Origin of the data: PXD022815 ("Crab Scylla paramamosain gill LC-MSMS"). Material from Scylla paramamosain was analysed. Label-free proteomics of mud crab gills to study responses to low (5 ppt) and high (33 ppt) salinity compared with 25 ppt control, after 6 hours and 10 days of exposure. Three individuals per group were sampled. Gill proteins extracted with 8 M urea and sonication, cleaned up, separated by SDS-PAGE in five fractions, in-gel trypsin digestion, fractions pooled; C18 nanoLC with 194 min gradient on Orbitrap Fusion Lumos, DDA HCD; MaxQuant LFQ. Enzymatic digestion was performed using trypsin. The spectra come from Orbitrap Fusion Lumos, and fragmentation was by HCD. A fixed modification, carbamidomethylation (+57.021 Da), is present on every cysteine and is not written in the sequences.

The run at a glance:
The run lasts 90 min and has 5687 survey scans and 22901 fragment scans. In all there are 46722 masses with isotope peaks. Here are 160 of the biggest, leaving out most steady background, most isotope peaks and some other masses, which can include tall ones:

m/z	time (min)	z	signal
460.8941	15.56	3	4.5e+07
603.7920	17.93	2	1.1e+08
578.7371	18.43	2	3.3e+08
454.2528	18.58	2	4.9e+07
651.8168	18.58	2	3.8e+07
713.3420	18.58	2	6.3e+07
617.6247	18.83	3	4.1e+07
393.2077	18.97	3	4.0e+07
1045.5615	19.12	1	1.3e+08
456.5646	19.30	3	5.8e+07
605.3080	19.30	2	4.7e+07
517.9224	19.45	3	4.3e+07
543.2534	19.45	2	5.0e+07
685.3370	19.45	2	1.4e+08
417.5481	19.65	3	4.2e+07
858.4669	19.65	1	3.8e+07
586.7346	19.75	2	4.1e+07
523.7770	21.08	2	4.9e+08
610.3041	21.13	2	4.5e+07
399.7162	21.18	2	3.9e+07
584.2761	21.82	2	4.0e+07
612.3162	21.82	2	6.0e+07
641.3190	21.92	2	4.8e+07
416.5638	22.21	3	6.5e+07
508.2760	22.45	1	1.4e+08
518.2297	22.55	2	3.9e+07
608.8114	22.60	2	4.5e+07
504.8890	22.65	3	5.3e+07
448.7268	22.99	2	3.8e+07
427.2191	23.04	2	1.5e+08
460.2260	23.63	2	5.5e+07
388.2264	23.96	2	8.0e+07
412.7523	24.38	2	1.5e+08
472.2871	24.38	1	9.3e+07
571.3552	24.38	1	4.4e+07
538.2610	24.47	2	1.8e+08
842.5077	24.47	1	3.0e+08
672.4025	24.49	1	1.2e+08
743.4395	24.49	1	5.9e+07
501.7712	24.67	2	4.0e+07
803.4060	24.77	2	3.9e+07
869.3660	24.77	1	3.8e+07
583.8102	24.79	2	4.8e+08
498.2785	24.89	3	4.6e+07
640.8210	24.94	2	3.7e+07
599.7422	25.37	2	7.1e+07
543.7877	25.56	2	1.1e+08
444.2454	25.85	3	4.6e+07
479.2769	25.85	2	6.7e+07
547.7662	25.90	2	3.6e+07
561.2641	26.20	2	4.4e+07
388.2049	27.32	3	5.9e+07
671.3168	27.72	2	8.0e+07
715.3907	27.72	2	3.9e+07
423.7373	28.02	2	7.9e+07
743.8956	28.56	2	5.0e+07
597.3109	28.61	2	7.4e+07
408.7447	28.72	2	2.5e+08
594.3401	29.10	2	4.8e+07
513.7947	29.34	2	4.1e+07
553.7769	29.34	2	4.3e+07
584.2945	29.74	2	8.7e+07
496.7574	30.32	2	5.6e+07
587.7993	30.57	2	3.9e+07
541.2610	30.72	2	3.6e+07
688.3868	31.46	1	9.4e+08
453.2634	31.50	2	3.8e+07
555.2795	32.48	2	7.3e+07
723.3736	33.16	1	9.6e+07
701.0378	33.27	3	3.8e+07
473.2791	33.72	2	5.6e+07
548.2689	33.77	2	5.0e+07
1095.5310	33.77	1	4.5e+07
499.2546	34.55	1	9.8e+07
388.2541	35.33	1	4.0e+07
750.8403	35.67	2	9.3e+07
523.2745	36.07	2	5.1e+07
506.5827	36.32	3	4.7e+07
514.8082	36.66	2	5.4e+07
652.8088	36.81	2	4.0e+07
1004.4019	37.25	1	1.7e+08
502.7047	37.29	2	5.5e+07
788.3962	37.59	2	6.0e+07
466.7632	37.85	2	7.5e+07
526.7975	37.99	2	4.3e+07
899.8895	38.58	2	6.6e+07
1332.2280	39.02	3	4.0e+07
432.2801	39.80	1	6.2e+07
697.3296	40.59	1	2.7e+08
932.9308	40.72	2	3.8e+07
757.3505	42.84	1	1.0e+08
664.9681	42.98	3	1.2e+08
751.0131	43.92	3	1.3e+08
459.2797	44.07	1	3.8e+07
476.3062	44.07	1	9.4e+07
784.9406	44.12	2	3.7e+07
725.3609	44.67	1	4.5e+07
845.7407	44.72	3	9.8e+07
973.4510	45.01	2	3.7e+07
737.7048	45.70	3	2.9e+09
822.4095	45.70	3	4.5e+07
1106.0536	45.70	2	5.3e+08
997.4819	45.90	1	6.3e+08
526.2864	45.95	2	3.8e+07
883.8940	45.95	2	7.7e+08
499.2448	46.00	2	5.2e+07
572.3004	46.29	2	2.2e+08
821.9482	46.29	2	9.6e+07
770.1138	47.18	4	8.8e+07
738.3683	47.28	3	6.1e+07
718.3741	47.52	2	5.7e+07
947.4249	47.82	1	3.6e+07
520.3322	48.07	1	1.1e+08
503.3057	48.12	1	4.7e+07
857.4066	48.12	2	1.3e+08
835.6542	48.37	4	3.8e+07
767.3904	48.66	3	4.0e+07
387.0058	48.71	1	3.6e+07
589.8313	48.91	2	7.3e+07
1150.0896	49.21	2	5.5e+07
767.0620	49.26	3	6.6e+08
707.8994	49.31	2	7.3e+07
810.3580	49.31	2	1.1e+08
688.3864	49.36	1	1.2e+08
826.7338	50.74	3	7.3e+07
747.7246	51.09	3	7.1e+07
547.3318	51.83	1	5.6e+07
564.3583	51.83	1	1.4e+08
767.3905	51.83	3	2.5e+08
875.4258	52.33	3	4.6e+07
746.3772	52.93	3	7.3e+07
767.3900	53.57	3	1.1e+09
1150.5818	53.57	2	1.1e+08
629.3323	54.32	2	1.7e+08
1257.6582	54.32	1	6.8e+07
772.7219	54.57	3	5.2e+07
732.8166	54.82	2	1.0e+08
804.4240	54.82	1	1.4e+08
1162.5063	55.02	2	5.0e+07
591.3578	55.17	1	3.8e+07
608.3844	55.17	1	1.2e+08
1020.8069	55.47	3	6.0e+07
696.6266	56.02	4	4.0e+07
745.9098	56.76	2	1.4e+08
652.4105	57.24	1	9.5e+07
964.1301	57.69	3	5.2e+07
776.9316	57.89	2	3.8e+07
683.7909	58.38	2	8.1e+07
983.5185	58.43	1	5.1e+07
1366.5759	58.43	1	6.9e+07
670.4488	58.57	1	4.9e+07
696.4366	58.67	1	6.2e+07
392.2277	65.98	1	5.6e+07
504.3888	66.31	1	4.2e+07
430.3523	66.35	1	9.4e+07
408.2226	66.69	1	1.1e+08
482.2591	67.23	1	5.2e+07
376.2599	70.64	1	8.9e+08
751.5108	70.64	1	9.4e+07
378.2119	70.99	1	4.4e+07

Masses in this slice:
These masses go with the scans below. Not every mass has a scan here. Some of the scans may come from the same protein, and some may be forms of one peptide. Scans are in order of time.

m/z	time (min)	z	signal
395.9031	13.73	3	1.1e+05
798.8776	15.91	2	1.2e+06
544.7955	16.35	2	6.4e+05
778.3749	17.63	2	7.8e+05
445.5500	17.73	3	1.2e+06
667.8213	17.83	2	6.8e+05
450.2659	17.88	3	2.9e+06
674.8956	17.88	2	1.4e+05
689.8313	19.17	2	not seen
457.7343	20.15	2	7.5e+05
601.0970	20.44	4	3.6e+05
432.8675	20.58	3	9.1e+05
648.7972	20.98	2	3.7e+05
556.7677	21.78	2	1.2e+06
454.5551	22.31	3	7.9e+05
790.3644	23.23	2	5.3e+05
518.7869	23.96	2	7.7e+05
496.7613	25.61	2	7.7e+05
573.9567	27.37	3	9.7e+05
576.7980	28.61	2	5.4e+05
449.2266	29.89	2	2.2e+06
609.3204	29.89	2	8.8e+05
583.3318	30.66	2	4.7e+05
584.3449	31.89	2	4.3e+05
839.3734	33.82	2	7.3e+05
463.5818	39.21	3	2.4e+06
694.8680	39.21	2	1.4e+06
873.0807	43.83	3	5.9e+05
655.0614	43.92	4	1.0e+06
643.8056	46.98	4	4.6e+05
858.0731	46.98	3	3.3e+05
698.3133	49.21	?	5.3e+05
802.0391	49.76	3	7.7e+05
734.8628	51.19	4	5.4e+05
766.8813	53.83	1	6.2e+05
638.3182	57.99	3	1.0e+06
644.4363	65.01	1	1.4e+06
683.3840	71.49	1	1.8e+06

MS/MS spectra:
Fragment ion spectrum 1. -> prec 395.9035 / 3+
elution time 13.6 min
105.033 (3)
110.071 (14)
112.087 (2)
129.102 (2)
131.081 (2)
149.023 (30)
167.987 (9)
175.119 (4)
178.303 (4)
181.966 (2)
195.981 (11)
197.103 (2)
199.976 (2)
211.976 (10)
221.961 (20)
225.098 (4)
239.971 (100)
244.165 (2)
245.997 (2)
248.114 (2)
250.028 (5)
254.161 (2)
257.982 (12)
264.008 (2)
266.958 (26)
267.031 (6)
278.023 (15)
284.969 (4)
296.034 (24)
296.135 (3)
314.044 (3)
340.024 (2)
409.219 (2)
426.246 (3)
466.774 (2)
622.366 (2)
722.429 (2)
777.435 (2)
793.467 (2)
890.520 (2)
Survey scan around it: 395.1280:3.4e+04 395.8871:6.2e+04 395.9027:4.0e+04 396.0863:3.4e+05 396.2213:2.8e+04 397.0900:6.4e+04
First choice: RPPGRPVPGPR, probability 70%; or none of these, probability 30%
From: Uncharacterized protein (O3P69_012232, A0AAW0TDN6), if the peptide is right
Ions assigned: 112.09 (imm(R-17)), 175.12 (y1), 254.16 (b2), 409.22 (y4-17), 426.25 (y4), 466.77 (y9^2), 622.37 (y6)

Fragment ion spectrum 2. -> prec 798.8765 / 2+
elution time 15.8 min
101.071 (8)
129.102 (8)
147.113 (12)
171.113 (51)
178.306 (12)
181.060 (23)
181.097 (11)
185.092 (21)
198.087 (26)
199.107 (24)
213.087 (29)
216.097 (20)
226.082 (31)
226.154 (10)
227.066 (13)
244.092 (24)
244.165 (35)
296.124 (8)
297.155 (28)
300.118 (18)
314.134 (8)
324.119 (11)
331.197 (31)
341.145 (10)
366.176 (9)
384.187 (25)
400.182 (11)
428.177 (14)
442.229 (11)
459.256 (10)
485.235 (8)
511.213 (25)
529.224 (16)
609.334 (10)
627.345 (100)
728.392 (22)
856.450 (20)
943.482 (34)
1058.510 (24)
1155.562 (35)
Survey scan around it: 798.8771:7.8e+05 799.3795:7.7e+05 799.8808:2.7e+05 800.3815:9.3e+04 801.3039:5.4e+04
First choice: QDPTPDSGATPAQSPK, probability 99%
From: Mucin TcMUCII (O3P69_001607, A0AAW0UYZ0)
Ions assigned: 101.07 (a1), 129.10 (y1-18), 147.11 (y1), 171.11 (internal PT-28), 181.10 (internal PT-18), 185.09 (internal SP), 199.11 (internal PT), 213.09 (internal DP), 216.10 (a2), 226.08 (b2-18), 226.15 (y2-18), 227.07 (b2-17), 244.09 (b2), 244.17 (y2), 296.12 (internal DPT-18), 297.16 (internal PAQ), 300.12 (internal PDS), 314.13 (internal DPT), 324.12 (b3-17), 331.20 (y3), 341.15 (b3), 384.19 (internal PAQS), 428.18 (internal PDSGA), 442.23 (y4-17), 459.26 (y4), 529.22 (internal PDSGAT), 609.33 (y6-18), 627.35 (y6), 728.39 (y7), 856.45 (y9), 943.48 (y10), 1058.51 (y11), 1155.56 (y12)

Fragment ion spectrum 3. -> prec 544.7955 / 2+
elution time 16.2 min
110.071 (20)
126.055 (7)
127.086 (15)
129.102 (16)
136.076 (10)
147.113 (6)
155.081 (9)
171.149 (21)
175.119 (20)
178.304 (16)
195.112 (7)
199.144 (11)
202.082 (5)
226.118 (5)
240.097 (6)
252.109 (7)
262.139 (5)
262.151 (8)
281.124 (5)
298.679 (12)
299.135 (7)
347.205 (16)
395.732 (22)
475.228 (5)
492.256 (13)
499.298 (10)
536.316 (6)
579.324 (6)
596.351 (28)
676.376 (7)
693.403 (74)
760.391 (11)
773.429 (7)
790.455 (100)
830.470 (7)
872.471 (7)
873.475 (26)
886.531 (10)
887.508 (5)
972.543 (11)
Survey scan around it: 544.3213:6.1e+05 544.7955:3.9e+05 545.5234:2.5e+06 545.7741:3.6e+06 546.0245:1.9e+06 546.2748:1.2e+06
First choice: SGGPPPPPVQR, probability 99%
From: Uncharacterized protein (O3P69_012232, A0AAW0TDN6)
Ions assigned: 127.09 (internal GP-28), 155.08 (internal GP), 175.12 (y1), 195.11 (internal PP), 202.08 (b3), 281.12 (b4-18), 298.68 (y5^2), 299.14 (b4), 347.21 (y6^2), 395.73 (y7^2), 475.23 (b6-18), 499.30 (y4), 579.32 (y5-17), 596.35 (y5), 676.38 (y6-17), 693.40 (y6), 773.43 (y7-17), 790.46 (y7), 887.51 (y8)

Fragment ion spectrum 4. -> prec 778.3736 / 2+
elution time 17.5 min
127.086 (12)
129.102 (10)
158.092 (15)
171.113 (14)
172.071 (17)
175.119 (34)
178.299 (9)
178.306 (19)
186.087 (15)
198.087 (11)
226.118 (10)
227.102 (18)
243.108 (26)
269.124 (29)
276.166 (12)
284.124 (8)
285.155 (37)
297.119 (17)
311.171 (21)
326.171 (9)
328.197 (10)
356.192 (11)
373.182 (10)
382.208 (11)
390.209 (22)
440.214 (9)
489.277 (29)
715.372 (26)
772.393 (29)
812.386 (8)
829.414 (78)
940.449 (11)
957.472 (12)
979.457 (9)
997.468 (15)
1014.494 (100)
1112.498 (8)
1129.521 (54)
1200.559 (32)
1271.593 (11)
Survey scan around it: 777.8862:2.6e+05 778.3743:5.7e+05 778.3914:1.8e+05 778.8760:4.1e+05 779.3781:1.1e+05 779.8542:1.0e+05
First choice: LGNAADGQGGPEVNTR, probability 99%
From: WAP domain-containing protein (O3P69_010673, A0AAW0THI6)
Ions assigned: 158.09 (y1-17), 171.11 (b2), 172.07 (internal GN), 175.12 (y1), 186.09 (internal NA), 227.10 (internal PE), 243.11 (internal GNA), 276.17 (y2), 284.12 (internal GPE), 285.16 (b3), 326.17 (internal PEV), 328.20 (a4), 356.19 (b4), 373.18 (y3-17), 390.21 (y3), 440.21 (internal PEVN), 489.28 (y4), 715.37 (y6), 772.39 (y7), 812.39 (y8-17), 829.41 (y8), 940.45 (y9-17), 957.47 (y9), 997.47 (y10-17), 1014.49 (y10), 1112.50 (y11-17), 1129.52 (y11), 1200.56 (y12), 1271.59 (y13)

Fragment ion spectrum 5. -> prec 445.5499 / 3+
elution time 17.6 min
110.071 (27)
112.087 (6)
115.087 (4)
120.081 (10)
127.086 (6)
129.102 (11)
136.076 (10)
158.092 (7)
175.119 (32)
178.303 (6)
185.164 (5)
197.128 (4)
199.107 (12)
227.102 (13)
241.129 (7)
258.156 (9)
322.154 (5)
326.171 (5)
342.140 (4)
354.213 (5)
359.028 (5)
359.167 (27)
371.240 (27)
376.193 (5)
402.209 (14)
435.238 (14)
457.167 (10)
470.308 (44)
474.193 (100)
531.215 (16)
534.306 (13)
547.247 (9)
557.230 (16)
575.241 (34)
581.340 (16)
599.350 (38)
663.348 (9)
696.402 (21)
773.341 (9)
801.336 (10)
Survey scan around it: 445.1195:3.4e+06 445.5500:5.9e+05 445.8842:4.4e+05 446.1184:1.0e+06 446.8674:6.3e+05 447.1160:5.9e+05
First choice: RSDDTPEVLM[Oxidation]R, probability 99%
From: Adenylate kinase (O3P69_016617, A0AAW0SYH5)
Ions assigned: 112.09 (imm(R-17)), 158.09 (y1-17), 175.12 (y1), 199.11 (internal TP), 227.10 (internal PE), 258.16 (y2-64), 322.15 (y2), 326.17 (internal PEV), 342.14 (b3-17), 359.17 (b3), 371.24 (y3-64), 435.24 (y3), 457.17 (b4-17), 470.31 (y4-64), 474.19 (b4), 534.31 (y4), 547.25 (a5), 557.23 (b5-18), 575.24 (b5), 599.35 (y5-64), 663.35 (y5), 696.40 (y6-64), 773.34 (a7), 801.34 (b7)

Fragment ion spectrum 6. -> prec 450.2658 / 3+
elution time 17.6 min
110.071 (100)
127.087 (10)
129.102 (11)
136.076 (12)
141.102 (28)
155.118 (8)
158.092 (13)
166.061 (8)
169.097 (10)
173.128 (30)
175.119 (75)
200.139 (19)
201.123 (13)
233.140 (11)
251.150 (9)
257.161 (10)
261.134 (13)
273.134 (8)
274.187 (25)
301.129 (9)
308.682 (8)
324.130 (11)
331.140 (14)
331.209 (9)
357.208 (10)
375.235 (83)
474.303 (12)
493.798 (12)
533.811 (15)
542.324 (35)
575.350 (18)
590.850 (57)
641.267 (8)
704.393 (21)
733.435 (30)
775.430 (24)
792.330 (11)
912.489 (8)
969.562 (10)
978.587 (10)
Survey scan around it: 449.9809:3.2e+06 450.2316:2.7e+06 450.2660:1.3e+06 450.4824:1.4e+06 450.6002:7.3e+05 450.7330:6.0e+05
First choice: APPPPRPAPPPVR, probability 99%
From: Uncharacterized protein (O3P69_012232, A0AAW0TDN6)
Ions assigned: 141.10 (a2), 158.09 (y1-17), 169.10 (b2), 175.12 (y1), 257.16 (y2-17), 274.19 (y2), 308.68 (b6^2), 357.21 (b7^2), 493.80 (y9^2), 533.81 (y10-17^2), 542.32 (y10^2), 590.85 (y11^2), 733.44 (y7), 969.56 (y9-17)

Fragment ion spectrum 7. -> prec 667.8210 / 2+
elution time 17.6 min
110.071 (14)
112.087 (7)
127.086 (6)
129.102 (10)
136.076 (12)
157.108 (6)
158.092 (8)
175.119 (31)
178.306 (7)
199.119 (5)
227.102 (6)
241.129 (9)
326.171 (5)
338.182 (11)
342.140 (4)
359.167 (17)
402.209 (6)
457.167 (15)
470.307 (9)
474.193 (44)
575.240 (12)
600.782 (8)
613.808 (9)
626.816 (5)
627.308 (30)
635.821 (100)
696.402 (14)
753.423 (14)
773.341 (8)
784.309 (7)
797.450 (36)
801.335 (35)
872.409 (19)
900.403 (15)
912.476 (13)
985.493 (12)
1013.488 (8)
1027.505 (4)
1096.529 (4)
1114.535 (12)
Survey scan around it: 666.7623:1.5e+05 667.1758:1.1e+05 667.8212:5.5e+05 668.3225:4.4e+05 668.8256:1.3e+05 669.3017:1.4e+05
The same neutral mass as scan 5, in a different charge state and at about the same time. Recurring here: scan 5's b3, b4, b5, b7 and y1.
First choice: RSDDTPEVLM[Oxidation]R, probability 99%
From: Adenylate kinase (O3P69_016617, A0AAW0SYH5)
Ions assigned: 112.09 (imm(R-17)), 157.11 (y1-18), 158.09 (y1-17), 175.12 (y1), 326.17 (internal PEV), 342.14 (b3-17), 359.17 (b3), 457.17 (b4-17), 470.31 (y4-64), 474.19 (b4), 575.24 (b5), 635.82 (prec-64^2), 696.40 (y6-64), 773.34 (a7), 784.31 (b7-17), 797.45 (y7-64), 801.34 (b7), 872.41 (a8), 900.40 (b8), 912.48 (y8-64), 985.49 (a9), 1013.49 (b9), 1027.51 (y9-64), 1096.53 (b10-64), 1114.54 (y10-64)

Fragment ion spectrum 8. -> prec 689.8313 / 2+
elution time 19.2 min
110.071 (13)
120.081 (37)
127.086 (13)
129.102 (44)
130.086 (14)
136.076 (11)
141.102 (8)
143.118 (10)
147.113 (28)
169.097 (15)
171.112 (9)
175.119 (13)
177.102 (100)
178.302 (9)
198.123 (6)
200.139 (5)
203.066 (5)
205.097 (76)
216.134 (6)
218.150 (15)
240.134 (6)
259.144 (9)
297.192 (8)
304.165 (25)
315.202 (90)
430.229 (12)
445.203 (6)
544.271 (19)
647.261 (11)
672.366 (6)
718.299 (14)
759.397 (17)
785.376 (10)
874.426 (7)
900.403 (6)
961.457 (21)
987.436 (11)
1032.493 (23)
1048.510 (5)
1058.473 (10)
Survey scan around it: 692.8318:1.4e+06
First choice: unassigned

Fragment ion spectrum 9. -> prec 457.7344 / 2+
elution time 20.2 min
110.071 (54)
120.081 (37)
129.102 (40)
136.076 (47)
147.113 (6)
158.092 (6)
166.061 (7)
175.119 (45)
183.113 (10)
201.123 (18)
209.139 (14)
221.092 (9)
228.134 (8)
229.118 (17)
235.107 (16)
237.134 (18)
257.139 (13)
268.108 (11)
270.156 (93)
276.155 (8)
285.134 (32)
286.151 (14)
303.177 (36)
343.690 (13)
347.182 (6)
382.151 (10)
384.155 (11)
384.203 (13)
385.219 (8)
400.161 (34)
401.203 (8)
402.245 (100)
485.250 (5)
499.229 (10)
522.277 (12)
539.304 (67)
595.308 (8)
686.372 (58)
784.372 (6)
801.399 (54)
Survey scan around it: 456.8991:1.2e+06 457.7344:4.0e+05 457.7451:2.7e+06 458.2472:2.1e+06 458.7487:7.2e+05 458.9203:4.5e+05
First choice: GVYGYVEK, probability 60%; or none of these, probability 40%
From: Uncharacterized protein (O3P69_012232, A0AAW0TDN6), if the peptide is right
Ions assigned: 129.10 (a2), 136.08 (imm(Y)), 147.11 (y1), 276.16 (y2), 595.31 (y5)

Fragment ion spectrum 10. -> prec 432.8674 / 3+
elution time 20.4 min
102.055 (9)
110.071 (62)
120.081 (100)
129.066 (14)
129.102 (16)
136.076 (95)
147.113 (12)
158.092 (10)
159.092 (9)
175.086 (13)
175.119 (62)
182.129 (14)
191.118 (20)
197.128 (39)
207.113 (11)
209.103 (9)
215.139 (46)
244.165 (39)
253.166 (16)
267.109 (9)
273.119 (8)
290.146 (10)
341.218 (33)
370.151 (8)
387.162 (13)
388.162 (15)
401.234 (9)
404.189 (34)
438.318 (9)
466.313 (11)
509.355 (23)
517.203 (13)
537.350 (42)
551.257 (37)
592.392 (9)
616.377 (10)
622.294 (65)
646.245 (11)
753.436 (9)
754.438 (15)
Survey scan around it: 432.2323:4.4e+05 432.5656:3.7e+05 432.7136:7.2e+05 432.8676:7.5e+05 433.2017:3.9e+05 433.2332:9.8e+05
First choice: SYHEEFYPPK, probability 99%
From: Adenylate kinase (O3P69_016617, A0AAW0SYH5)
Ions assigned: 102.06 (imm(E)), 110.07 (imm(H)), 120.08 (imm(F)), 129.10 (y1-18), 136.08 (imm(Y)), 147.11 (y1), 244.17 (y2), 341.22 (y3), 370.15 (b3-18), 388.16 (b3), 517.20 (b4), 646.25 (b5)

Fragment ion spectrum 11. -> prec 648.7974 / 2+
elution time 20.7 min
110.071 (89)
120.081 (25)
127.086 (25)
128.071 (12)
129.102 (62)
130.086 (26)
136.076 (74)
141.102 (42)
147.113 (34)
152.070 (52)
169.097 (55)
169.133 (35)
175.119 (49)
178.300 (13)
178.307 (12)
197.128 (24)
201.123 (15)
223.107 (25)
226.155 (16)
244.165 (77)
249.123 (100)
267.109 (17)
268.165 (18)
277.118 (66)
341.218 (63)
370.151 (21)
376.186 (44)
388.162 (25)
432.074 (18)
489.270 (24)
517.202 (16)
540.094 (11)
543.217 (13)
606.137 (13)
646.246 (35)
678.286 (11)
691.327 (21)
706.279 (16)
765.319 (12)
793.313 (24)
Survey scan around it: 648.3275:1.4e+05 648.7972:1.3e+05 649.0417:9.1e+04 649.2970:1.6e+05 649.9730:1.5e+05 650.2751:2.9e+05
The same neutral mass as scan 10, in a different charge state and at about the same time. Recurring here: scan 10's b3, b4, b5, y1, y2 and y3.
First choice: SYHEEFYPPK, probability 99%
From: Adenylate kinase (O3P69_016617, A0AAW0SYH5)
Ions assigned: 110.07 (imm(H)), 120.08 (imm(F)), 129.10 (y1-18), 130.09 (y1-17), 136.08 (imm(Y)), 147.11 (y1), 223.11 (a2), 226.16 (y2-18), 244.17 (y2), 249.12 (internal EF-28), 267.11 (internal HE), 277.12 (internal EF), 341.22 (y3), 370.15 (b3-18), 388.16 (b3), 517.20 (b4), 543.22 (internal HEEF), 646.25 (b5), 765.32 (a6), 793.31 (b6)

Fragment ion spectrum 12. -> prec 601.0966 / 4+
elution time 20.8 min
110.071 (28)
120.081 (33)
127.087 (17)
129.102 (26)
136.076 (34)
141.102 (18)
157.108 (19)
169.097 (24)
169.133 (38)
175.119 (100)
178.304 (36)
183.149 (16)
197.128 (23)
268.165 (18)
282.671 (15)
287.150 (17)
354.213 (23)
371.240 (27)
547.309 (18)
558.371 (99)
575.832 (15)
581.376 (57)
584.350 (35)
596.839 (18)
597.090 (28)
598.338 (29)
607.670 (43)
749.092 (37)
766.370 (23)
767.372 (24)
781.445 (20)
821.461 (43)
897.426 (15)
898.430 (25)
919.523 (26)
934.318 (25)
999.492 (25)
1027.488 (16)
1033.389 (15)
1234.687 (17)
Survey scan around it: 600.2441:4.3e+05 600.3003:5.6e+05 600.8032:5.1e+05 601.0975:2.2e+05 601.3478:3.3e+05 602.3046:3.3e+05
First choice: RPPGRPVPGPRPVANSGQPLPVR, probability 90%
From: Uncharacterized protein (O3P69_012232, A0AAW0TDN6)
Ions assigned: 157.11 (y1-18), 169.13 (internal PV-28), 175.12 (y1), 197.13 (internal PV), 268.17 (internal PVA), 282.67 (b5^2), 354.21 (y3-17), 371.24 (y3), 547.31 (b5-17), 575.83 (b11-17^2), 581.38 (y5), 584.35 (b11^2), 596.84 (prec-17^4), 597.09 (prec-17^4 13C), 607.67 (b18^3), 749.09 (y22^3), 821.46 (y16^2), 919.52 (y18^2), 1234.69 (y12)

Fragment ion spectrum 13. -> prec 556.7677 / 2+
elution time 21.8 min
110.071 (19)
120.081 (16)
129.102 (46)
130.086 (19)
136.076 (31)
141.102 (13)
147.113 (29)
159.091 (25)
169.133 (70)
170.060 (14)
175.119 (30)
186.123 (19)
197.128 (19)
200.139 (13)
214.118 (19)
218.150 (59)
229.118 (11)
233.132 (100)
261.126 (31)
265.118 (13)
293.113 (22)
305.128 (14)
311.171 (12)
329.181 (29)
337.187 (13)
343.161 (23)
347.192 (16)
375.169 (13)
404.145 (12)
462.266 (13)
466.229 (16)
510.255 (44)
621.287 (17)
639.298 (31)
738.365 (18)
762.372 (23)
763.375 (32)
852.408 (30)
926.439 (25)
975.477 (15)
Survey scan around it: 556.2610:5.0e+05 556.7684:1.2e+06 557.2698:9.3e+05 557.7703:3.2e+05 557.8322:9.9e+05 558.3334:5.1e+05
First choice: M[Oxidation]LNVEYEAK, probability 99%
From: Uncharacterized protein (O3P69_005638, A0AAW0U8J3)
Ions assigned: 129.10 (y1-18), 130.09 (y1-17), 136.08 (imm(Y)), 147.11 (y1), 186.12 (internal NV-28), 197.13 (b2-64), 200.14 (y2-18), 214.12 (internal NV), 218.15 (y2), 229.12 (internal VE), 233.13 (a2), 261.13 (b2), 265.12 (internal EY-28), 293.11 (internal EY), 311.17 (b3-64), 329.18 (y3-18), 343.16 (internal NVE), 347.19 (y3), 375.17 (b3), 510.26 (y4), 621.29 (y5-18), 639.30 (y5), 738.37 (y6), 852.41 (y7)

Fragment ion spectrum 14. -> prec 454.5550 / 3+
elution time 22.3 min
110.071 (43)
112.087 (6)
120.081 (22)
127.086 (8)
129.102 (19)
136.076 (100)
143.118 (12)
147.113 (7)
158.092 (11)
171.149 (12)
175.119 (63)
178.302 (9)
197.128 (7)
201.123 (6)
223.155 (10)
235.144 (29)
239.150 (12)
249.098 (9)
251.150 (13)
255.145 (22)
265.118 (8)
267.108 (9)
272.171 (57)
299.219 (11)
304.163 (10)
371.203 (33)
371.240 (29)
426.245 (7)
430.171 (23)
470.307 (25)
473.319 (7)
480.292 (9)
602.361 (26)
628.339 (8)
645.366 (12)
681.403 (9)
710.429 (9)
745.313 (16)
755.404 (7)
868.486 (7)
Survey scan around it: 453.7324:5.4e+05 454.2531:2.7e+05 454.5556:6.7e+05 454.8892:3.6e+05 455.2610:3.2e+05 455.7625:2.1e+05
First choice: YEHLSDM[Oxidation]VVPR, probability 99%
From: V-type proton ATPase subunit C (O3P69_009993, A0AAW0SPP5)
Ions assigned: 110.07 (imm(H)), 112.09 (imm(R-17)), 136.08 (imm(Y)), 158.09 (y1-17), 175.12 (y1), 197.13 (internal VP), 201.12 (internal LS), 223.16 (internal HL-28), 249.10 (internal EH-18), 251.15 (internal HL), 255.15 (y2-17), 265.12 (a2), 267.11 (internal EH), 272.17 (y2), 371.24 (y3), 430.17 (b3), 470.31 (y4), 745.31 (b6), 755.40 (y7-64), 868.49 (y8-64)

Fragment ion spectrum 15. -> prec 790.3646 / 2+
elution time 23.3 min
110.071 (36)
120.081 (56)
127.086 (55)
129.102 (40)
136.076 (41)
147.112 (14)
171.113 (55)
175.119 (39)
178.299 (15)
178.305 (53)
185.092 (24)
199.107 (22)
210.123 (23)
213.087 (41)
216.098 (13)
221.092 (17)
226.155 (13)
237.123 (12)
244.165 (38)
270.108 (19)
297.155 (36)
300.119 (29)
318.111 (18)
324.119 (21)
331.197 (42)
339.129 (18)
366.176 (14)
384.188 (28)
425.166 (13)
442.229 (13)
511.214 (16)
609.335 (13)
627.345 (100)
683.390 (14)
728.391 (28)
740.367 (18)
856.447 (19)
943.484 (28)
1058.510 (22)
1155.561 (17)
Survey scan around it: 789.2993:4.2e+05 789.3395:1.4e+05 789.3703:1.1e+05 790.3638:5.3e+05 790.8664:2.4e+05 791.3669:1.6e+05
Compared with scan 2, this peptide measures about 17.02 Da lighter. Recurring here: that scan's y2, y3, y6, y7, y9, y10, y11 and y12. Moved by the same mass: that scan's b3 to 324.12.
First choice: [Gln->pyro-Glu]-QDPTPDSGATPAQSPK, probability 99%
From: Mucin TcMUCII (O3P69_001607, A0AAW0UYZ0)
Ions assigned: 129.10 (y1-18), 147.11 (y1), 216.10 (internal SGA), 226.16 (y2-18), 244.17 (y2), 297.16 (internal PAQ), 300.12 (internal PDS), 324.12 (b3), 331.20 (y3), 384.19 (internal PAQS), 425.17 (b4), 442.23 (y4-17), 609.34 (y6-18), 627.35 (y6), 728.39 (y7), 856.45 (y9), 943.48 (y10), 1058.51 (y11), 1155.56 (y12)

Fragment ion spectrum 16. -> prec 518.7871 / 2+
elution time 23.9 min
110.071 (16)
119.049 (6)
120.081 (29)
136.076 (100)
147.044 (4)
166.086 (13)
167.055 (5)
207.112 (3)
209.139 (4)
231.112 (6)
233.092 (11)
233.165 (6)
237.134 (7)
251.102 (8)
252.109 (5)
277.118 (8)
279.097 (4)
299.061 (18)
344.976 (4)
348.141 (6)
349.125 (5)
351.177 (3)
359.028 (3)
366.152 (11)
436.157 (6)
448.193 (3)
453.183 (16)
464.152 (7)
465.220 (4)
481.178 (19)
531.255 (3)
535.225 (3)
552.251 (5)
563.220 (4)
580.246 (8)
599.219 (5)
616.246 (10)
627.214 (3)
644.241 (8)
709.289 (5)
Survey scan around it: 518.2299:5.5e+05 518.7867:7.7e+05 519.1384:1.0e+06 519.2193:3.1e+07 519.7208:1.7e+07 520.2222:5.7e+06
First choice: FLETEVKK[Carbamyl], probability 15%; or FLETEVK[Carbamyl]K, probability 10%; or [Carbamyl]-FLETEVKK, probability 5%; or none of these, probability 70%
Positional isomers that this scan does not fully resolve.
From: Uncharacterized protein (O3P69_005638, A0AAW0U8J3), if the peptide is right
Ions assigned under the best match: 120.08 (imm(F)), 233.17 (a2)

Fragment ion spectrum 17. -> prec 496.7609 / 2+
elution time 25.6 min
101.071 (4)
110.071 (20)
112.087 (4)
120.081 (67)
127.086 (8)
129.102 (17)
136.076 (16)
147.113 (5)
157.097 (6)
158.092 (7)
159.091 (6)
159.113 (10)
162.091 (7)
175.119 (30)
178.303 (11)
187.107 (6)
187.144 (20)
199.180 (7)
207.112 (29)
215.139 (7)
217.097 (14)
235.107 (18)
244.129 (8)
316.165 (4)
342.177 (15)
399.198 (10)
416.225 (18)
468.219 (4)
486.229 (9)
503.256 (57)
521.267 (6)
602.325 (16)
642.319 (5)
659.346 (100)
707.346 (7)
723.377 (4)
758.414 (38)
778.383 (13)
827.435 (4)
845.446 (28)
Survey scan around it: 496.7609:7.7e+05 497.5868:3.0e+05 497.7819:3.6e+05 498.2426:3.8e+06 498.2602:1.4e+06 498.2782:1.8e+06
First choice: FSVGVSGPSR, probability 99%
From: Homogentisate 1,2-dioxygenase (O3P69_009501, A0AAW0SU86)
Ions assigned: 112.09 (imm(R-17)), 120.08 (imm(F)), 129.10 (internal VG-28), 157.10 (internal VG), 158.09 (y1-17), 159.11 (internal SV-28), 175.12 (y1), 187.11 (internal SV), 207.11 (a2), 217.10 (b2-18), 235.11 (b2), 244.13 (internal SVG), 316.17 (b3-18), 342.18 (y3-17), 399.20 (y4-17), 416.23 (y4), 486.23 (y5-17), 503.26 (y5), 602.33 (y6), 642.32 (y7-17), 659.35 (y7), 758.41 (y8), 827.44 (y9-18), 845.45 (y9)

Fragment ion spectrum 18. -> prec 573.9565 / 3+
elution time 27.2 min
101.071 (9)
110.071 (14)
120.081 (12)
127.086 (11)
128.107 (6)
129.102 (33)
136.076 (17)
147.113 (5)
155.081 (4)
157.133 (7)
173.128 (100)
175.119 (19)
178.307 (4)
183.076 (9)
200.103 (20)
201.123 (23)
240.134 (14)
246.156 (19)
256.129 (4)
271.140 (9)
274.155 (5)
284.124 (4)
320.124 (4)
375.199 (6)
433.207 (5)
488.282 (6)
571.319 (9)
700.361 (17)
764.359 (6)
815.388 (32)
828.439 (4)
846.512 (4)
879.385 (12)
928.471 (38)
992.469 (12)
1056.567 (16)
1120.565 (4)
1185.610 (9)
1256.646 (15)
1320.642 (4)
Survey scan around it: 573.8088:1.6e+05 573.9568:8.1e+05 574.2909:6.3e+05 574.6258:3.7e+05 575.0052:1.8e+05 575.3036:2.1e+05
First choice: TVAQAEKLDEM[Oxidation]LEAR, probability 99%
From: Adenylate kinase (O3P69_016617, A0AAW0SYH5)
Ions assigned: 101.07 (imm(Q)), 173.13 (a2), 175.12 (y1), 201.12 (b2), 246.16 (y2), 271.14 (internal AQA), 375.20 (y3), 488.28 (y4), 571.32 (y5-64), 700.36 (y6-64), 764.36 (y6), 815.39 (y7-64), 879.39 (y7), 928.47 (y8-64), 992.47 (y8), 1056.57 (y9-64), 1120.57 (y9), 1185.61 (y10-64), 1256.65 (y11-64), 1320.64 (y11)

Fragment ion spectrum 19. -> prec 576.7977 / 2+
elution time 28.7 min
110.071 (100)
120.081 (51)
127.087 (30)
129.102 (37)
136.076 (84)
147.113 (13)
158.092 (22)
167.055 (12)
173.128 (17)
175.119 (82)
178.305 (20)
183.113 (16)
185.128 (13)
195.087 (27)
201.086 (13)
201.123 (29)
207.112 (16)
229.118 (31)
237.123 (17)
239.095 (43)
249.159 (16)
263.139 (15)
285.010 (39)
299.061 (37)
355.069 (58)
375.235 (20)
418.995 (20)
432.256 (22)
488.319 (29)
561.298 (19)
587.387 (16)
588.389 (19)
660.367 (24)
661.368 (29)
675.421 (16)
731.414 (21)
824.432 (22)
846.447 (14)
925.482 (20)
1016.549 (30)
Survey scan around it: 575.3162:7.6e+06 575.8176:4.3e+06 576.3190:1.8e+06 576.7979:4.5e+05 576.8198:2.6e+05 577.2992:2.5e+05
First choice: LDTYVEGVTR, probability 99%
From: V-type proton ATPase subunit C (O3P69_009993, A0AAW0SPP5)
Ions assigned: 136.08 (imm(Y)), 158.09 (y1-17), 175.12 (y1), 201.12 (a2), 229.12 (b2), 375.24 (y3), 432.26 (y4), 561.30 (y5), 660.37 (y6)

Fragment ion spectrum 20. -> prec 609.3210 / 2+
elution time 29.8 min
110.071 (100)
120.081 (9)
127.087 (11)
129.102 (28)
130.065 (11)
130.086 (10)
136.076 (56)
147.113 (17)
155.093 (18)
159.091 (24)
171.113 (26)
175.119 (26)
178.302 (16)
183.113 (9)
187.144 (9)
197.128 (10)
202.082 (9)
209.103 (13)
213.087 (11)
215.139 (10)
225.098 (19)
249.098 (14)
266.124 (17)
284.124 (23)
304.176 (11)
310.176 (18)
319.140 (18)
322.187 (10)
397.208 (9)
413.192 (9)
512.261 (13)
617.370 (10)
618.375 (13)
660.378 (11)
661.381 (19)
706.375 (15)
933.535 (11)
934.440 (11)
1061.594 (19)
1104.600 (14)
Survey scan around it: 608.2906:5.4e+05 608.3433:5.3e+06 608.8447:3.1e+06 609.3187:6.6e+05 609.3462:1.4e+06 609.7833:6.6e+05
First choice: HQFVPDALYK, probability 99%
From: Proteasome subunit alpha type (O3P69_015101, A0AAW0T3A2)
Ions assigned: 110.07 (imm(H)), 120.08 (imm(F)), 129.10 (y1-18), 130.09 (y1-17), 136.08 (imm(Y)), 147.11 (y1), 249.10 (b2-17), 266.12 (b2), 284.12 (internal PDA), 310.18 (y2), 397.21 (internal PDAL), 413.19 (b3), 512.26 (b4), 706.38 (y6)

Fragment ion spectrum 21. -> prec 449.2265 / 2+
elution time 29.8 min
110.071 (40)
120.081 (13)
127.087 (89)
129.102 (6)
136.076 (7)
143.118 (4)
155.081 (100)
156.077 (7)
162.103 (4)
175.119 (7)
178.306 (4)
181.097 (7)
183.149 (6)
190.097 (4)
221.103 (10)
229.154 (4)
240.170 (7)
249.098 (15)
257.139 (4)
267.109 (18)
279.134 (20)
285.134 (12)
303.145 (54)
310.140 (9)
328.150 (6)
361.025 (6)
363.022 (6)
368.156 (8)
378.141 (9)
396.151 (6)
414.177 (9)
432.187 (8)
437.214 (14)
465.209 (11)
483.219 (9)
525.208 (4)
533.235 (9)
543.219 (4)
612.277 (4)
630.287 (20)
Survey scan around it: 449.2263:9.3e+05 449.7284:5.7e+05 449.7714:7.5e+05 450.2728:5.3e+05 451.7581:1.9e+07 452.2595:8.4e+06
First choice: GPIPTEHF, probability 99%
From: ATP synthase subunit beta (O3P69_008867, A0AAW0TPS3)
Ions assigned: 110.07 (imm(H)), 120.08 (imm(F)), 127.09 (a2), 155.08 (b2), 240.17 (a3), 249.10 (internal EH-18), 267.11 (internal EH), 285.13 (y2-18), 303.15 (y2), 310.14 (internal PTE-18), 328.15 (internal PTE), 368.16 (internal TEH), 414.18 (y3-18), 432.19 (y3), 465.21 (internal PTEH), 533.24 (y4), 612.28 (y5-18), 630.29 (y5)

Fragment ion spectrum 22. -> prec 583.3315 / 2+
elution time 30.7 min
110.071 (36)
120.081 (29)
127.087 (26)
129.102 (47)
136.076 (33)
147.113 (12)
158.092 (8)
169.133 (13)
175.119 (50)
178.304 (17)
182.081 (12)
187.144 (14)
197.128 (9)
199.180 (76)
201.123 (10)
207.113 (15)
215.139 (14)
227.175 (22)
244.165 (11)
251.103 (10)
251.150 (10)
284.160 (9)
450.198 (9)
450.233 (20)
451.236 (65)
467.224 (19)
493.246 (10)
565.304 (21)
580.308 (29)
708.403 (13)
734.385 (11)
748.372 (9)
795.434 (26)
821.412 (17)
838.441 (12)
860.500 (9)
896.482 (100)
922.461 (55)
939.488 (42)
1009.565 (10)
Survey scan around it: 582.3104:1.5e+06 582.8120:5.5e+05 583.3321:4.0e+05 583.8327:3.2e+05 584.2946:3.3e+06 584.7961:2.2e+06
First choice: IITSK[Carbamyl]LYER, probability 30%; or [Carbamyl]-IITSKLYER, probability 30%; or none of these, probability 40%
Positional isomers that this scan does not fully resolve.
From: Proteasome subunit alpha type (O3P69_015101, A0AAW0T3A2), if the peptide is right
Ions assigned under the best match: 136.08 (imm(Y)), 158.09 (y1-17), 175.12 (y1), 199.18 (a2), 227.18 (b2), 450.20 (y3-17), 467.22 (y3), 580.31 (y4), 734.39 (y5-17), 821.41 (y6-17), 838.44 (y6), 922.46 (y7-17), 939.49 (y7)

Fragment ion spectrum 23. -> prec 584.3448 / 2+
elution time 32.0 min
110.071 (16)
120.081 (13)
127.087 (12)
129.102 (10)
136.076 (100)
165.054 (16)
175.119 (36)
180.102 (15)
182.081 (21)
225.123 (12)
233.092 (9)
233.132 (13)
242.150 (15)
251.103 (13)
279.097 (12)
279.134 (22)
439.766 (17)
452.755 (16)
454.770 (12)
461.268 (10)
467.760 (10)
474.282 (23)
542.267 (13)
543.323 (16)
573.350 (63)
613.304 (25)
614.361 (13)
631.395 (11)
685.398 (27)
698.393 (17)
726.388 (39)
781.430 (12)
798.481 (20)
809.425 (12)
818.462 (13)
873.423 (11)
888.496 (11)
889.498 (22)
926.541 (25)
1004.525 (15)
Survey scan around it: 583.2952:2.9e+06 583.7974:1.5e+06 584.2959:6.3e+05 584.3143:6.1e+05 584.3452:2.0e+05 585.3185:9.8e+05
First choice: LQQLAAPALSR, probability 95%
From: procollagen-proline 4-dioxygenase (O3P69_015183, A0AAW0T5C8)
Ions assigned: 175.12 (y1), 225.12 (b2-17), 242.15 (b2), 454.77 (y9-18^2), 543.32 (y5), 614.36 (y6), 685.40 (y7), 798.48 (y8), 926.54 (y9)

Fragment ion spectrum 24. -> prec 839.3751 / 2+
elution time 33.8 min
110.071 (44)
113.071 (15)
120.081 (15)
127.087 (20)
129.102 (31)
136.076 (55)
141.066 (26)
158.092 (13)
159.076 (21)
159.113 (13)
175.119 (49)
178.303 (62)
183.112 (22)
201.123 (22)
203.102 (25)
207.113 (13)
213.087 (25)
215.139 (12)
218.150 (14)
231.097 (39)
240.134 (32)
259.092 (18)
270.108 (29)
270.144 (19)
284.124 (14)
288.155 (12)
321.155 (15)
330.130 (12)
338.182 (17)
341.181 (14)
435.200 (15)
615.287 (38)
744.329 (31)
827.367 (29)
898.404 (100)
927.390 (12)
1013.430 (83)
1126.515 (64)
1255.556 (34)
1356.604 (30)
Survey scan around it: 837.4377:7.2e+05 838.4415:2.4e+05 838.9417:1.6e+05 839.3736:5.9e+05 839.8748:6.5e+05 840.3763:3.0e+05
First choice: ASVTELDAM[Oxidation]EYNYR, probability 85%; or none of these, probability 15%
From: Uncharacterized protein (O3P69_005638, A0AAW0U8J3)
Ions assigned: 136.08 (imm(Y)), 141.07 (b2-18), 158.09 (y1-17), 159.08 (b2), 175.12 (y1), 240.13 (b3-18), 270.14 (internal SVT-18), 288.16 (internal SVT), 321.16 (y2-17), 338.18 (y2), 341.18 (b4-18), 435.20 (y3-17), 615.29 (y4), 744.33 (y5), 827.37 (y6-64), 898.40 (y7-64), 1013.43 (y8-64), 1126.52 (y9-64), 1255.56 (y10-64), 1356.60 (y11-64)

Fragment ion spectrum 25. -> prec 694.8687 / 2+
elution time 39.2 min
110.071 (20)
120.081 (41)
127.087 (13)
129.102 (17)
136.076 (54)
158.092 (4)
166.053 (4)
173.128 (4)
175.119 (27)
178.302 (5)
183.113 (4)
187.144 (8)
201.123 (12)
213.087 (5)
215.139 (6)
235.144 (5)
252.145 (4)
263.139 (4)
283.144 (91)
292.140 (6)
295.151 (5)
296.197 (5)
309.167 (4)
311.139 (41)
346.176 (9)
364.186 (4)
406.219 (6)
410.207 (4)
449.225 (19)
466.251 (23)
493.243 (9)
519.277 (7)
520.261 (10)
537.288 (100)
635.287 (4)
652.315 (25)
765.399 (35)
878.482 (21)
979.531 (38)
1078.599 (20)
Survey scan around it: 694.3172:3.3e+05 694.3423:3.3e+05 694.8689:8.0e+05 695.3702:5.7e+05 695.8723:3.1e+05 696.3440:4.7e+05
First choice: FYVTIIDAPGHR, probability 99%
From: Elongation factor 1-alpha (O3P69_014896, I6UGH0)
Ions assigned: 110.07 (imm(H)), 120.08 (imm(F)), 136.08 (imm(Y)), 158.09 (y1-17), 173.13 (internal VT-28), 175.12 (y1), 183.11 (internal VT-18), 187.14 (internal TI-28), 201.12 (internal VT), 215.14 (internal TI), 235.14 (internal YV-28), 263.14 (internal YV), 283.14 (a2), 292.14 (internal PGH), 295.15 (y2-17), 311.14 (b2), 346.18 (internal YVT-18), 364.19 (internal YVT), 410.21 (b3), 449.23 (y4-17), 466.25 (y4), 493.24 (b4-18), 520.26 (y5-17), 537.29 (y5), 635.29 (y6-17), 652.32 (y6), 765.40 (y7), 878.48 (y8), 979.53 (y9), 1078.60 (y10)

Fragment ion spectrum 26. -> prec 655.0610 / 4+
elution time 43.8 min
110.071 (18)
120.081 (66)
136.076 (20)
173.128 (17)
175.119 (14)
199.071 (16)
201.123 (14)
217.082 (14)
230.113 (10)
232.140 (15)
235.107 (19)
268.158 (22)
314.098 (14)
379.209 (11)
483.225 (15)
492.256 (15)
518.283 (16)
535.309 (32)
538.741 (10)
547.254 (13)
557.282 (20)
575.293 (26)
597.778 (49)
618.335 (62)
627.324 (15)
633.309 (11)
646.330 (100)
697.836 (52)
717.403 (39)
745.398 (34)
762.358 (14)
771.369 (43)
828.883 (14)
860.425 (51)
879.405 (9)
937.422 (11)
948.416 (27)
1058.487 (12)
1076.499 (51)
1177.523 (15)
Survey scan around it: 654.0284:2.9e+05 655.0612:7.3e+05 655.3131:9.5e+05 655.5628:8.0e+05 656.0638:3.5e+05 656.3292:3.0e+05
First choice: RPSFSAVDTDFSLTQGEEDFRGR, probability 99%
From: Uncharacterized protein (O3P69_012232, A0AAW0TDN6)
Ions assigned: 120.08 (imm(F)), 173.13 (internal SL-28), 175.12 (y1), 199.07 (internal DT-18), 201.12 (internal SL), 217.08 (internal DT), 230.11 (internal TQ), 232.14 (y2), 235.11 (internal SF), 268.16 (y4^2), 483.23 (y8^2), 518.28 (y4-17), 535.31 (y4), 538.74 (y9-17^2), 547.25 (y9^2), 557.28 (b5-18), 575.29 (b5), 597.78 (y10^2), 618.34 (a6), 633.31 (y5-17), 646.33 (b6), 697.84 (y12^2), 717.40 (a7), 745.40 (b7), 762.36 (y6-17), 771.37 (y13^2), 828.88 (y14^2), 860.43 (b8), 879.41 (y15^2), 948.42 (y8-17), 1058.49 (b10-18), 1076.50 (b10), 1177.52 (y10-17)

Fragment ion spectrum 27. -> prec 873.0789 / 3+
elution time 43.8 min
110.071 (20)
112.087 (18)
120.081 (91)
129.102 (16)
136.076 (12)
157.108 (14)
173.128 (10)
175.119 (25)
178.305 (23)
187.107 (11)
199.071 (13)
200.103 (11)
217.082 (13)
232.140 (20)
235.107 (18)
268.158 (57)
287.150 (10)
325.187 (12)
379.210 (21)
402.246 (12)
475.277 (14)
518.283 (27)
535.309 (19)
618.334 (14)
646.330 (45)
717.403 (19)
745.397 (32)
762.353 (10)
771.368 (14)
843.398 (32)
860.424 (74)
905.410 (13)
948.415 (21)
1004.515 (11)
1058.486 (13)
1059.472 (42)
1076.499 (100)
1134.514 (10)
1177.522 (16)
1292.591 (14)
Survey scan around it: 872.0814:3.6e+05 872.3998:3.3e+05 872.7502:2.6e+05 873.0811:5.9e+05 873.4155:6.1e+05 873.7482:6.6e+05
The same neutral mass as scan 26, at another charge and at about the same time. Shared peaks include scan 26's b7, b8, b10, y1, y2, y4, y4^2 and y13^2.
First choice: RPSFSAVDTDFSLTQGEEDFRGR, probability 90%
From: Uncharacterized protein (O3P69_012232, A0AAW0TDN6)
Ions assigned: 112.09 (imm(R-17)), 120.08 (imm(F)), 157.11 (y1-18), 175.12 (y1), 199.07 (internal DT-18), 217.08 (internal DT), 232.14 (y2), 235.11 (internal SF), 268.16 (y4^2), 518.28 (y4-17), 535.31 (y4), 618.33 (a6), 646.33 (b6), 717.40 (a7), 745.40 (b7), 762.35 (y6-17), 771.37 (y13^2), 843.40 (b8-17), 860.42 (b8), 948.42 (y8-17), 1058.49 (b10-18), 1059.47 (b10-17), 1076.50 (b10), 1177.52 (y10-17), 1292.59 (b12-18)

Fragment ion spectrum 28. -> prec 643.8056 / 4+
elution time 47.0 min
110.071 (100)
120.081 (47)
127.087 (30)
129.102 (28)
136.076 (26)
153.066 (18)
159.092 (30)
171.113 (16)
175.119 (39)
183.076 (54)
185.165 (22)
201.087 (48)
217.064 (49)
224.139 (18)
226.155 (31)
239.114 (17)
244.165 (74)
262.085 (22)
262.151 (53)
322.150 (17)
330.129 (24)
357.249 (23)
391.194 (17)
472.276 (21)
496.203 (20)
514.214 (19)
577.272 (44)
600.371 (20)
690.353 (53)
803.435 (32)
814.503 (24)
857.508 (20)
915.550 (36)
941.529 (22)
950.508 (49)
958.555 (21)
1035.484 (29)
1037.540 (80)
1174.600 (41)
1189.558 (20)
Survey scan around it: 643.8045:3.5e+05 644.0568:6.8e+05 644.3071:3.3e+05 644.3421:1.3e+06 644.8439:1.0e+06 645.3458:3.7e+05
First choice: M[Oxidation]NPQHTVPTFNDHSFILWESR, probability 99%
From: Uncharacterized protein (O3P69_005638, A0AAW0U8J3)
Ions assigned: 110.07 (imm(H)), 120.08 (imm(F)), 159.09 (imm(W)), 175.12 (y1), 239.11 (internal HT), 262.09 (b2), 262.15 (y2), 391.19 (y3), 577.27 (y4), 690.35 (y5), 803.44 (y6), 950.51 (y7), 1037.54 (y8), 1174.60 (y9)

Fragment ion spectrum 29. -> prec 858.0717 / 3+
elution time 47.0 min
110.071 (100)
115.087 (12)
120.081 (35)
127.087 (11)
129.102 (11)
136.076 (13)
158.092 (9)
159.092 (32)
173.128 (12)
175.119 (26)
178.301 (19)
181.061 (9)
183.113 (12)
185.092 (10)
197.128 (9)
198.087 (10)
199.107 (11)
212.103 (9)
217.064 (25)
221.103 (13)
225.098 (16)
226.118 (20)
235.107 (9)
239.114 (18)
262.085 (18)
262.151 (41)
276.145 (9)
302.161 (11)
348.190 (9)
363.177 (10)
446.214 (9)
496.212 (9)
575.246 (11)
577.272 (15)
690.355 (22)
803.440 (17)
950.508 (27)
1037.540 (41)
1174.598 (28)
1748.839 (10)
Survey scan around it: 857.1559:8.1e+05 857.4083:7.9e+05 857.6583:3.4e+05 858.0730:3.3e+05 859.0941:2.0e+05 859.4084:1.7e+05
Same neutral mass as scan 28, in a different charge state and at about the same time. The peaks in common include scan 28's y1, y2, y4, y5, y6, y7, y8 and y9.
First choice: M[Oxidation]NPQHTVPTFNDHSFILWESR, probability 99%
From: Uncharacterized protein (O3P69_005638, A0AAW0U8J3)
Ions assigned: 110.07 (imm(H)), 120.08 (imm(F)), 158.09 (y1-17), 159.09 (imm(W)), 175.12 (y1), 197.13 (internal VP), 198.09 (b2-64), 199.11 (internal PT), 212.10 (internal NP), 221.10 (internal HT-18), 225.10 (internal HS), 226.12 (internal PQ), 235.11 (internal SF), 239.11 (internal HT), 262.09 (b2), 262.15 (y2), 348.19 (internal SFI), 363.18 (internal PQH), 575.25 (internal PTFND), 577.27 (y4), 690.36 (y5), 803.44 (y6), 950.51 (y7), 1037.54 (y8), 1174.60 (y9), 1748.84 (y14)

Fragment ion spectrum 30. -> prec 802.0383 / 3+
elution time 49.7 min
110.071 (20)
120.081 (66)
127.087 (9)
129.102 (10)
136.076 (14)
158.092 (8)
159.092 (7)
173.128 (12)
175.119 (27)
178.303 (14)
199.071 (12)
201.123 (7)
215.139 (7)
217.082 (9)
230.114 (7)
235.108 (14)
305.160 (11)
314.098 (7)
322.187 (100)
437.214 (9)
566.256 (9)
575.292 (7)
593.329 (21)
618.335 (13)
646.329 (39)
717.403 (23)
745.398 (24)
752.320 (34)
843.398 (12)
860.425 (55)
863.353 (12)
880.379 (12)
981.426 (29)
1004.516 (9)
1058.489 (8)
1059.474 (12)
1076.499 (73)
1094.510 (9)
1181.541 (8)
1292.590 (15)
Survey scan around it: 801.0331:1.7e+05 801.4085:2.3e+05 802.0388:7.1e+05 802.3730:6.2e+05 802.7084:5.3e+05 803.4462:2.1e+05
Against scan 27, the neutral mass is about 213.12 Da lighter. The peaks in common include scan 27's b6, b7, b8, b10 and y1. Moved by the same mass: scan 27's y4 to 322.19 (y2 here).
First choice: RPSFSAVDTDFSLTQGEEDFR, probability 99%
From: Uncharacterized protein (O3P69_012232, A0AAW0TDN6)
Ions assigned: 120.08 (imm(F)), 158.09 (y1-17), 173.13 (internal SL-28), 175.12 (y1), 199.07 (internal DT-18), 201.12 (internal SL), 215.14 (internal LT), 217.08 (internal DT), 230.11 (internal TQ), 235.11 (internal SF), 305.16 (y2-17), 322.19 (y2), 437.21 (y3), 566.26 (y4), 575.29 (b5), 618.34 (a6), 646.33 (b6), 717.40 (a7), 745.40 (b7), 752.32 (y6), 843.40 (b8-17), 860.43 (b8), 863.35 (y7-17), 880.38 (y7), 981.43 (y8), 1058.49 (b10-18), 1059.47 (b10-17), 1076.50 (b10), 1094.51 (y9), 1181.54 (y10), 1292.59 (b12-18)

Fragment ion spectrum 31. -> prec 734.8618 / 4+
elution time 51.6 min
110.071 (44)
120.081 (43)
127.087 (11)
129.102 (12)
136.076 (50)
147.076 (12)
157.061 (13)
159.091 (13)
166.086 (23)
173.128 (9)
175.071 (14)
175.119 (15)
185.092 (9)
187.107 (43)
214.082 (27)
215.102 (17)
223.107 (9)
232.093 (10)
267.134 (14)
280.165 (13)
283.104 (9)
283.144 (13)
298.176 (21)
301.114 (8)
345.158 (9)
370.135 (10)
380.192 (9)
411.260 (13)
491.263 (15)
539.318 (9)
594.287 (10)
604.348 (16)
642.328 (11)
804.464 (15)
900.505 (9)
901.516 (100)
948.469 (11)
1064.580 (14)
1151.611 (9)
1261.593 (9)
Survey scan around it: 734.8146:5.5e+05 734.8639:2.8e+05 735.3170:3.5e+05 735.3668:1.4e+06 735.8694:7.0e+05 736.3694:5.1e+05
First choice: no confident match

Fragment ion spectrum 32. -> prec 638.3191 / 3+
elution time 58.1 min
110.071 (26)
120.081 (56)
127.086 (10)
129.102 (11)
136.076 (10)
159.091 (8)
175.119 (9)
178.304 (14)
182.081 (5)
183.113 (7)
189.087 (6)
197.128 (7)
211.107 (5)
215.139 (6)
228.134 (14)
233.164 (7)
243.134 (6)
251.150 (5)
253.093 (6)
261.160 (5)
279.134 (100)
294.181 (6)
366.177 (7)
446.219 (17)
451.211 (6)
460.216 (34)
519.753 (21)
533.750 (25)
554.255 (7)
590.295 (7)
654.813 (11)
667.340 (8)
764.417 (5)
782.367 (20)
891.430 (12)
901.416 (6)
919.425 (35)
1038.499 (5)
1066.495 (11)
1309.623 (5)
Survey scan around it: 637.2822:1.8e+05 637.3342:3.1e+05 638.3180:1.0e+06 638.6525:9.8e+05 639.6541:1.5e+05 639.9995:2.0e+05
First choice: TSLDHLDHFLEIGGVPY, probability 99%
From: Uncharacterized protein (O3P69_005638, A0AAW0U8J3)
Ions assigned: 110.07 (imm(H)), 120.08 (imm(F)), 136.08 (imm(Y)), 182.08 (y1), 189.09 (b2), 197.13 (internal VP), 215.14 (internal LE-28), 228.13 (internal IGG), 233.16 (internal FL-28), 243.13 (internal LE), 251.15 (internal HL), 253.09 (internal DH), 261.16 (internal FL), 279.13 (y2), 366.18 (internal LDH), 451.21 (b8-18^2), 460.22 (b8^2), 533.75 (b9^2), 554.26 (b5), 590.30 (b10^2), 654.81 (b11^2), 667.34 (b6), 782.37 (b7), 891.43 (a8), 901.42 (b8-18), 919.43 (b8), 1038.50 (a9), 1066.50 (b9)

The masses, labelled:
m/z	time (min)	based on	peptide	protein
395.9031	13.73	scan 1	RPPGRPVPGPR (uncertain)	Uncharacterized protein (A0AAW0TDN6), if the peptide is right
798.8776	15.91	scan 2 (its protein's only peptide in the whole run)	QDPTPDSGATPAQSPK	Mucin TcMUCII (A0AAW0UYZ0) (rests on one peptide)
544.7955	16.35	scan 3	SGGPPPPPVQR	Uncharacterized protein (A0AAW0TDN6)
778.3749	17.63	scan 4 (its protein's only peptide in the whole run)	LGNAADGQGGPEVNTR	WAP domain-containing protein (A0AAW0THI6) (rests on one peptide)
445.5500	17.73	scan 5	RSDDTPEVLM[Oxidation]R	Adenylate kinase (A0AAW0SYH5)
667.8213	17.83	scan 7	RSDDTPEVLM[Oxidation]R	Adenylate kinase (A0AAW0SYH5)
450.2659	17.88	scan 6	APPPPRPAPPPVR	Uncharacterized protein (A0AAW0TDN6)
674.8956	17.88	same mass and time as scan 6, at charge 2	APPPPRPAPPPVR	Uncharacterized protein (A0AAW0TDN6)
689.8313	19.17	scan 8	no label	-
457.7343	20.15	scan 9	GVYGYVEK (uncertain)	Uncharacterized protein (A0AAW0TDN6), if the peptide is right
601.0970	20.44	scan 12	RPPGRPVPGPRPVANSGQPLPVR	Uncharacterized protein (A0AAW0TDN6)
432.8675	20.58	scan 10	SYHEEFYPPK	Adenylate kinase (A0AAW0SYH5)
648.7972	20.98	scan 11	SYHEEFYPPK	Adenylate kinase (A0AAW0SYH5)
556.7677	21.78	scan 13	M[Oxidation]LNVEYEAK	Uncharacterized protein (A0AAW0U8J3)
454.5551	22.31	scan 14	YEHLSDM[Oxidation]VVPR	V-type proton ATPase subunit C (A0AAW0SPP5)
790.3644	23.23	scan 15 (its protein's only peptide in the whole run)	[Gln->pyro-Glu]-QDPTPDSGATPAQSPK	Mucin TcMUCII (A0AAW0UYZ0) (rests on one peptide)
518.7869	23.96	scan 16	FLETEVKK[Carbamyl] (only a guess)	Uncharacterized protein (A0AAW0U8J3), if the peptide is right
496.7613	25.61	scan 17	FSVGVSGPSR	Homogentisate 1,2-dioxygenase (A0AAW0SU86)
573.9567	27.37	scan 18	TVAQAEKLDEM[Oxidation]LEAR	Adenylate kinase (A0AAW0SYH5)
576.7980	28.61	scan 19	LDTYVEGVTR	V-type proton ATPase subunit C (A0AAW0SPP5)
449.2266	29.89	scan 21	GPIPTEHF	ATP synthase subunit beta (A0AAW0TPS3)
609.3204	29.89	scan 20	HQFVPDALYK	Proteasome subunit alpha type (A0AAW0T3A2)
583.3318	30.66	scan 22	IITSK[Carbamyl]LYER (only a guess)	Proteasome subunit alpha type (A0AAW0T3A2), if the peptide is right
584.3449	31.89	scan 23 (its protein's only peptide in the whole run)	LQQLAAPALSR	procollagen-proline 4-dioxygenase (A0AAW0T5C8) (rests on one peptide)
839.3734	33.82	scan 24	ASVTELDAM[Oxidation]EYNYR	Uncharacterized protein (A0AAW0U8J3)
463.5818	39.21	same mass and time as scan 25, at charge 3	FYVTIIDAPGHR	Elongation factor 1-alpha (I6UGH0)
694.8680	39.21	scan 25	FYVTIIDAPGHR	Elongation factor 1-alpha (I6UGH0)
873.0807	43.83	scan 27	RPSFSAVDTDFSLTQGEEDFRGR	Uncharacterized protein (A0AAW0TDN6)
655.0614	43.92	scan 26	RPSFSAVDTDFSLTQGEEDFRGR	Uncharacterized protein (A0AAW0TDN6)
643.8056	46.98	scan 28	M[Oxidation]NPQHTVPTFNDHSFILWESR	Uncharacterized protein (A0AAW0U8J3)
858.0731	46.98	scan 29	M[Oxidation]NPQHTVPTFNDHSFILWESR	Uncharacterized protein (A0AAW0U8J3)
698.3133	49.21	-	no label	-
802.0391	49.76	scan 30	RPSFSAVDTDFSLTQGEEDFR	Uncharacterized protein (A0AAW0TDN6)
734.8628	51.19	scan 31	no label	-
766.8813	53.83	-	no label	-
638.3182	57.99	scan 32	TSLDHLDHFLEIGGVPY	Uncharacterized protein (A0AAW0U8J3)
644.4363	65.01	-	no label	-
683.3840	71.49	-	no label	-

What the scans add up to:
- Scans 3, 6, 12, 26, 27 and 30: 5 peptides of Uncharacterized protein (O3P69_012232, A0AAW0TDN6). These scans cover residues 189-211 and 233-279 of its 372 residues. Scans 1 and 9 may belong here too.
- Scans 5, 7, 10, 11 and 18: 3 peptides of Adenylate kinase (O3P69_016617, A0AAW0SYH5). These scans cover residues 106-120, 153-162 and 177-187 of its 242 residues.
- Scans 13, 24, 28, 29 and 32: 4 peptides of Uncharacterized protein (O3P69_005638, A0AAW0U8J3). These scans cover residues 26-34, 51-71, 122-138 and 153-166 of its 222 residues. Scan 16 may belong here too.
- Scans 14 and 19: 2 peptides of V-type proton ATPase subunit C (O3P69_009993, A0AAW0SPP5). These scans cover residues 63-72 and 203-213 of its 386 residues.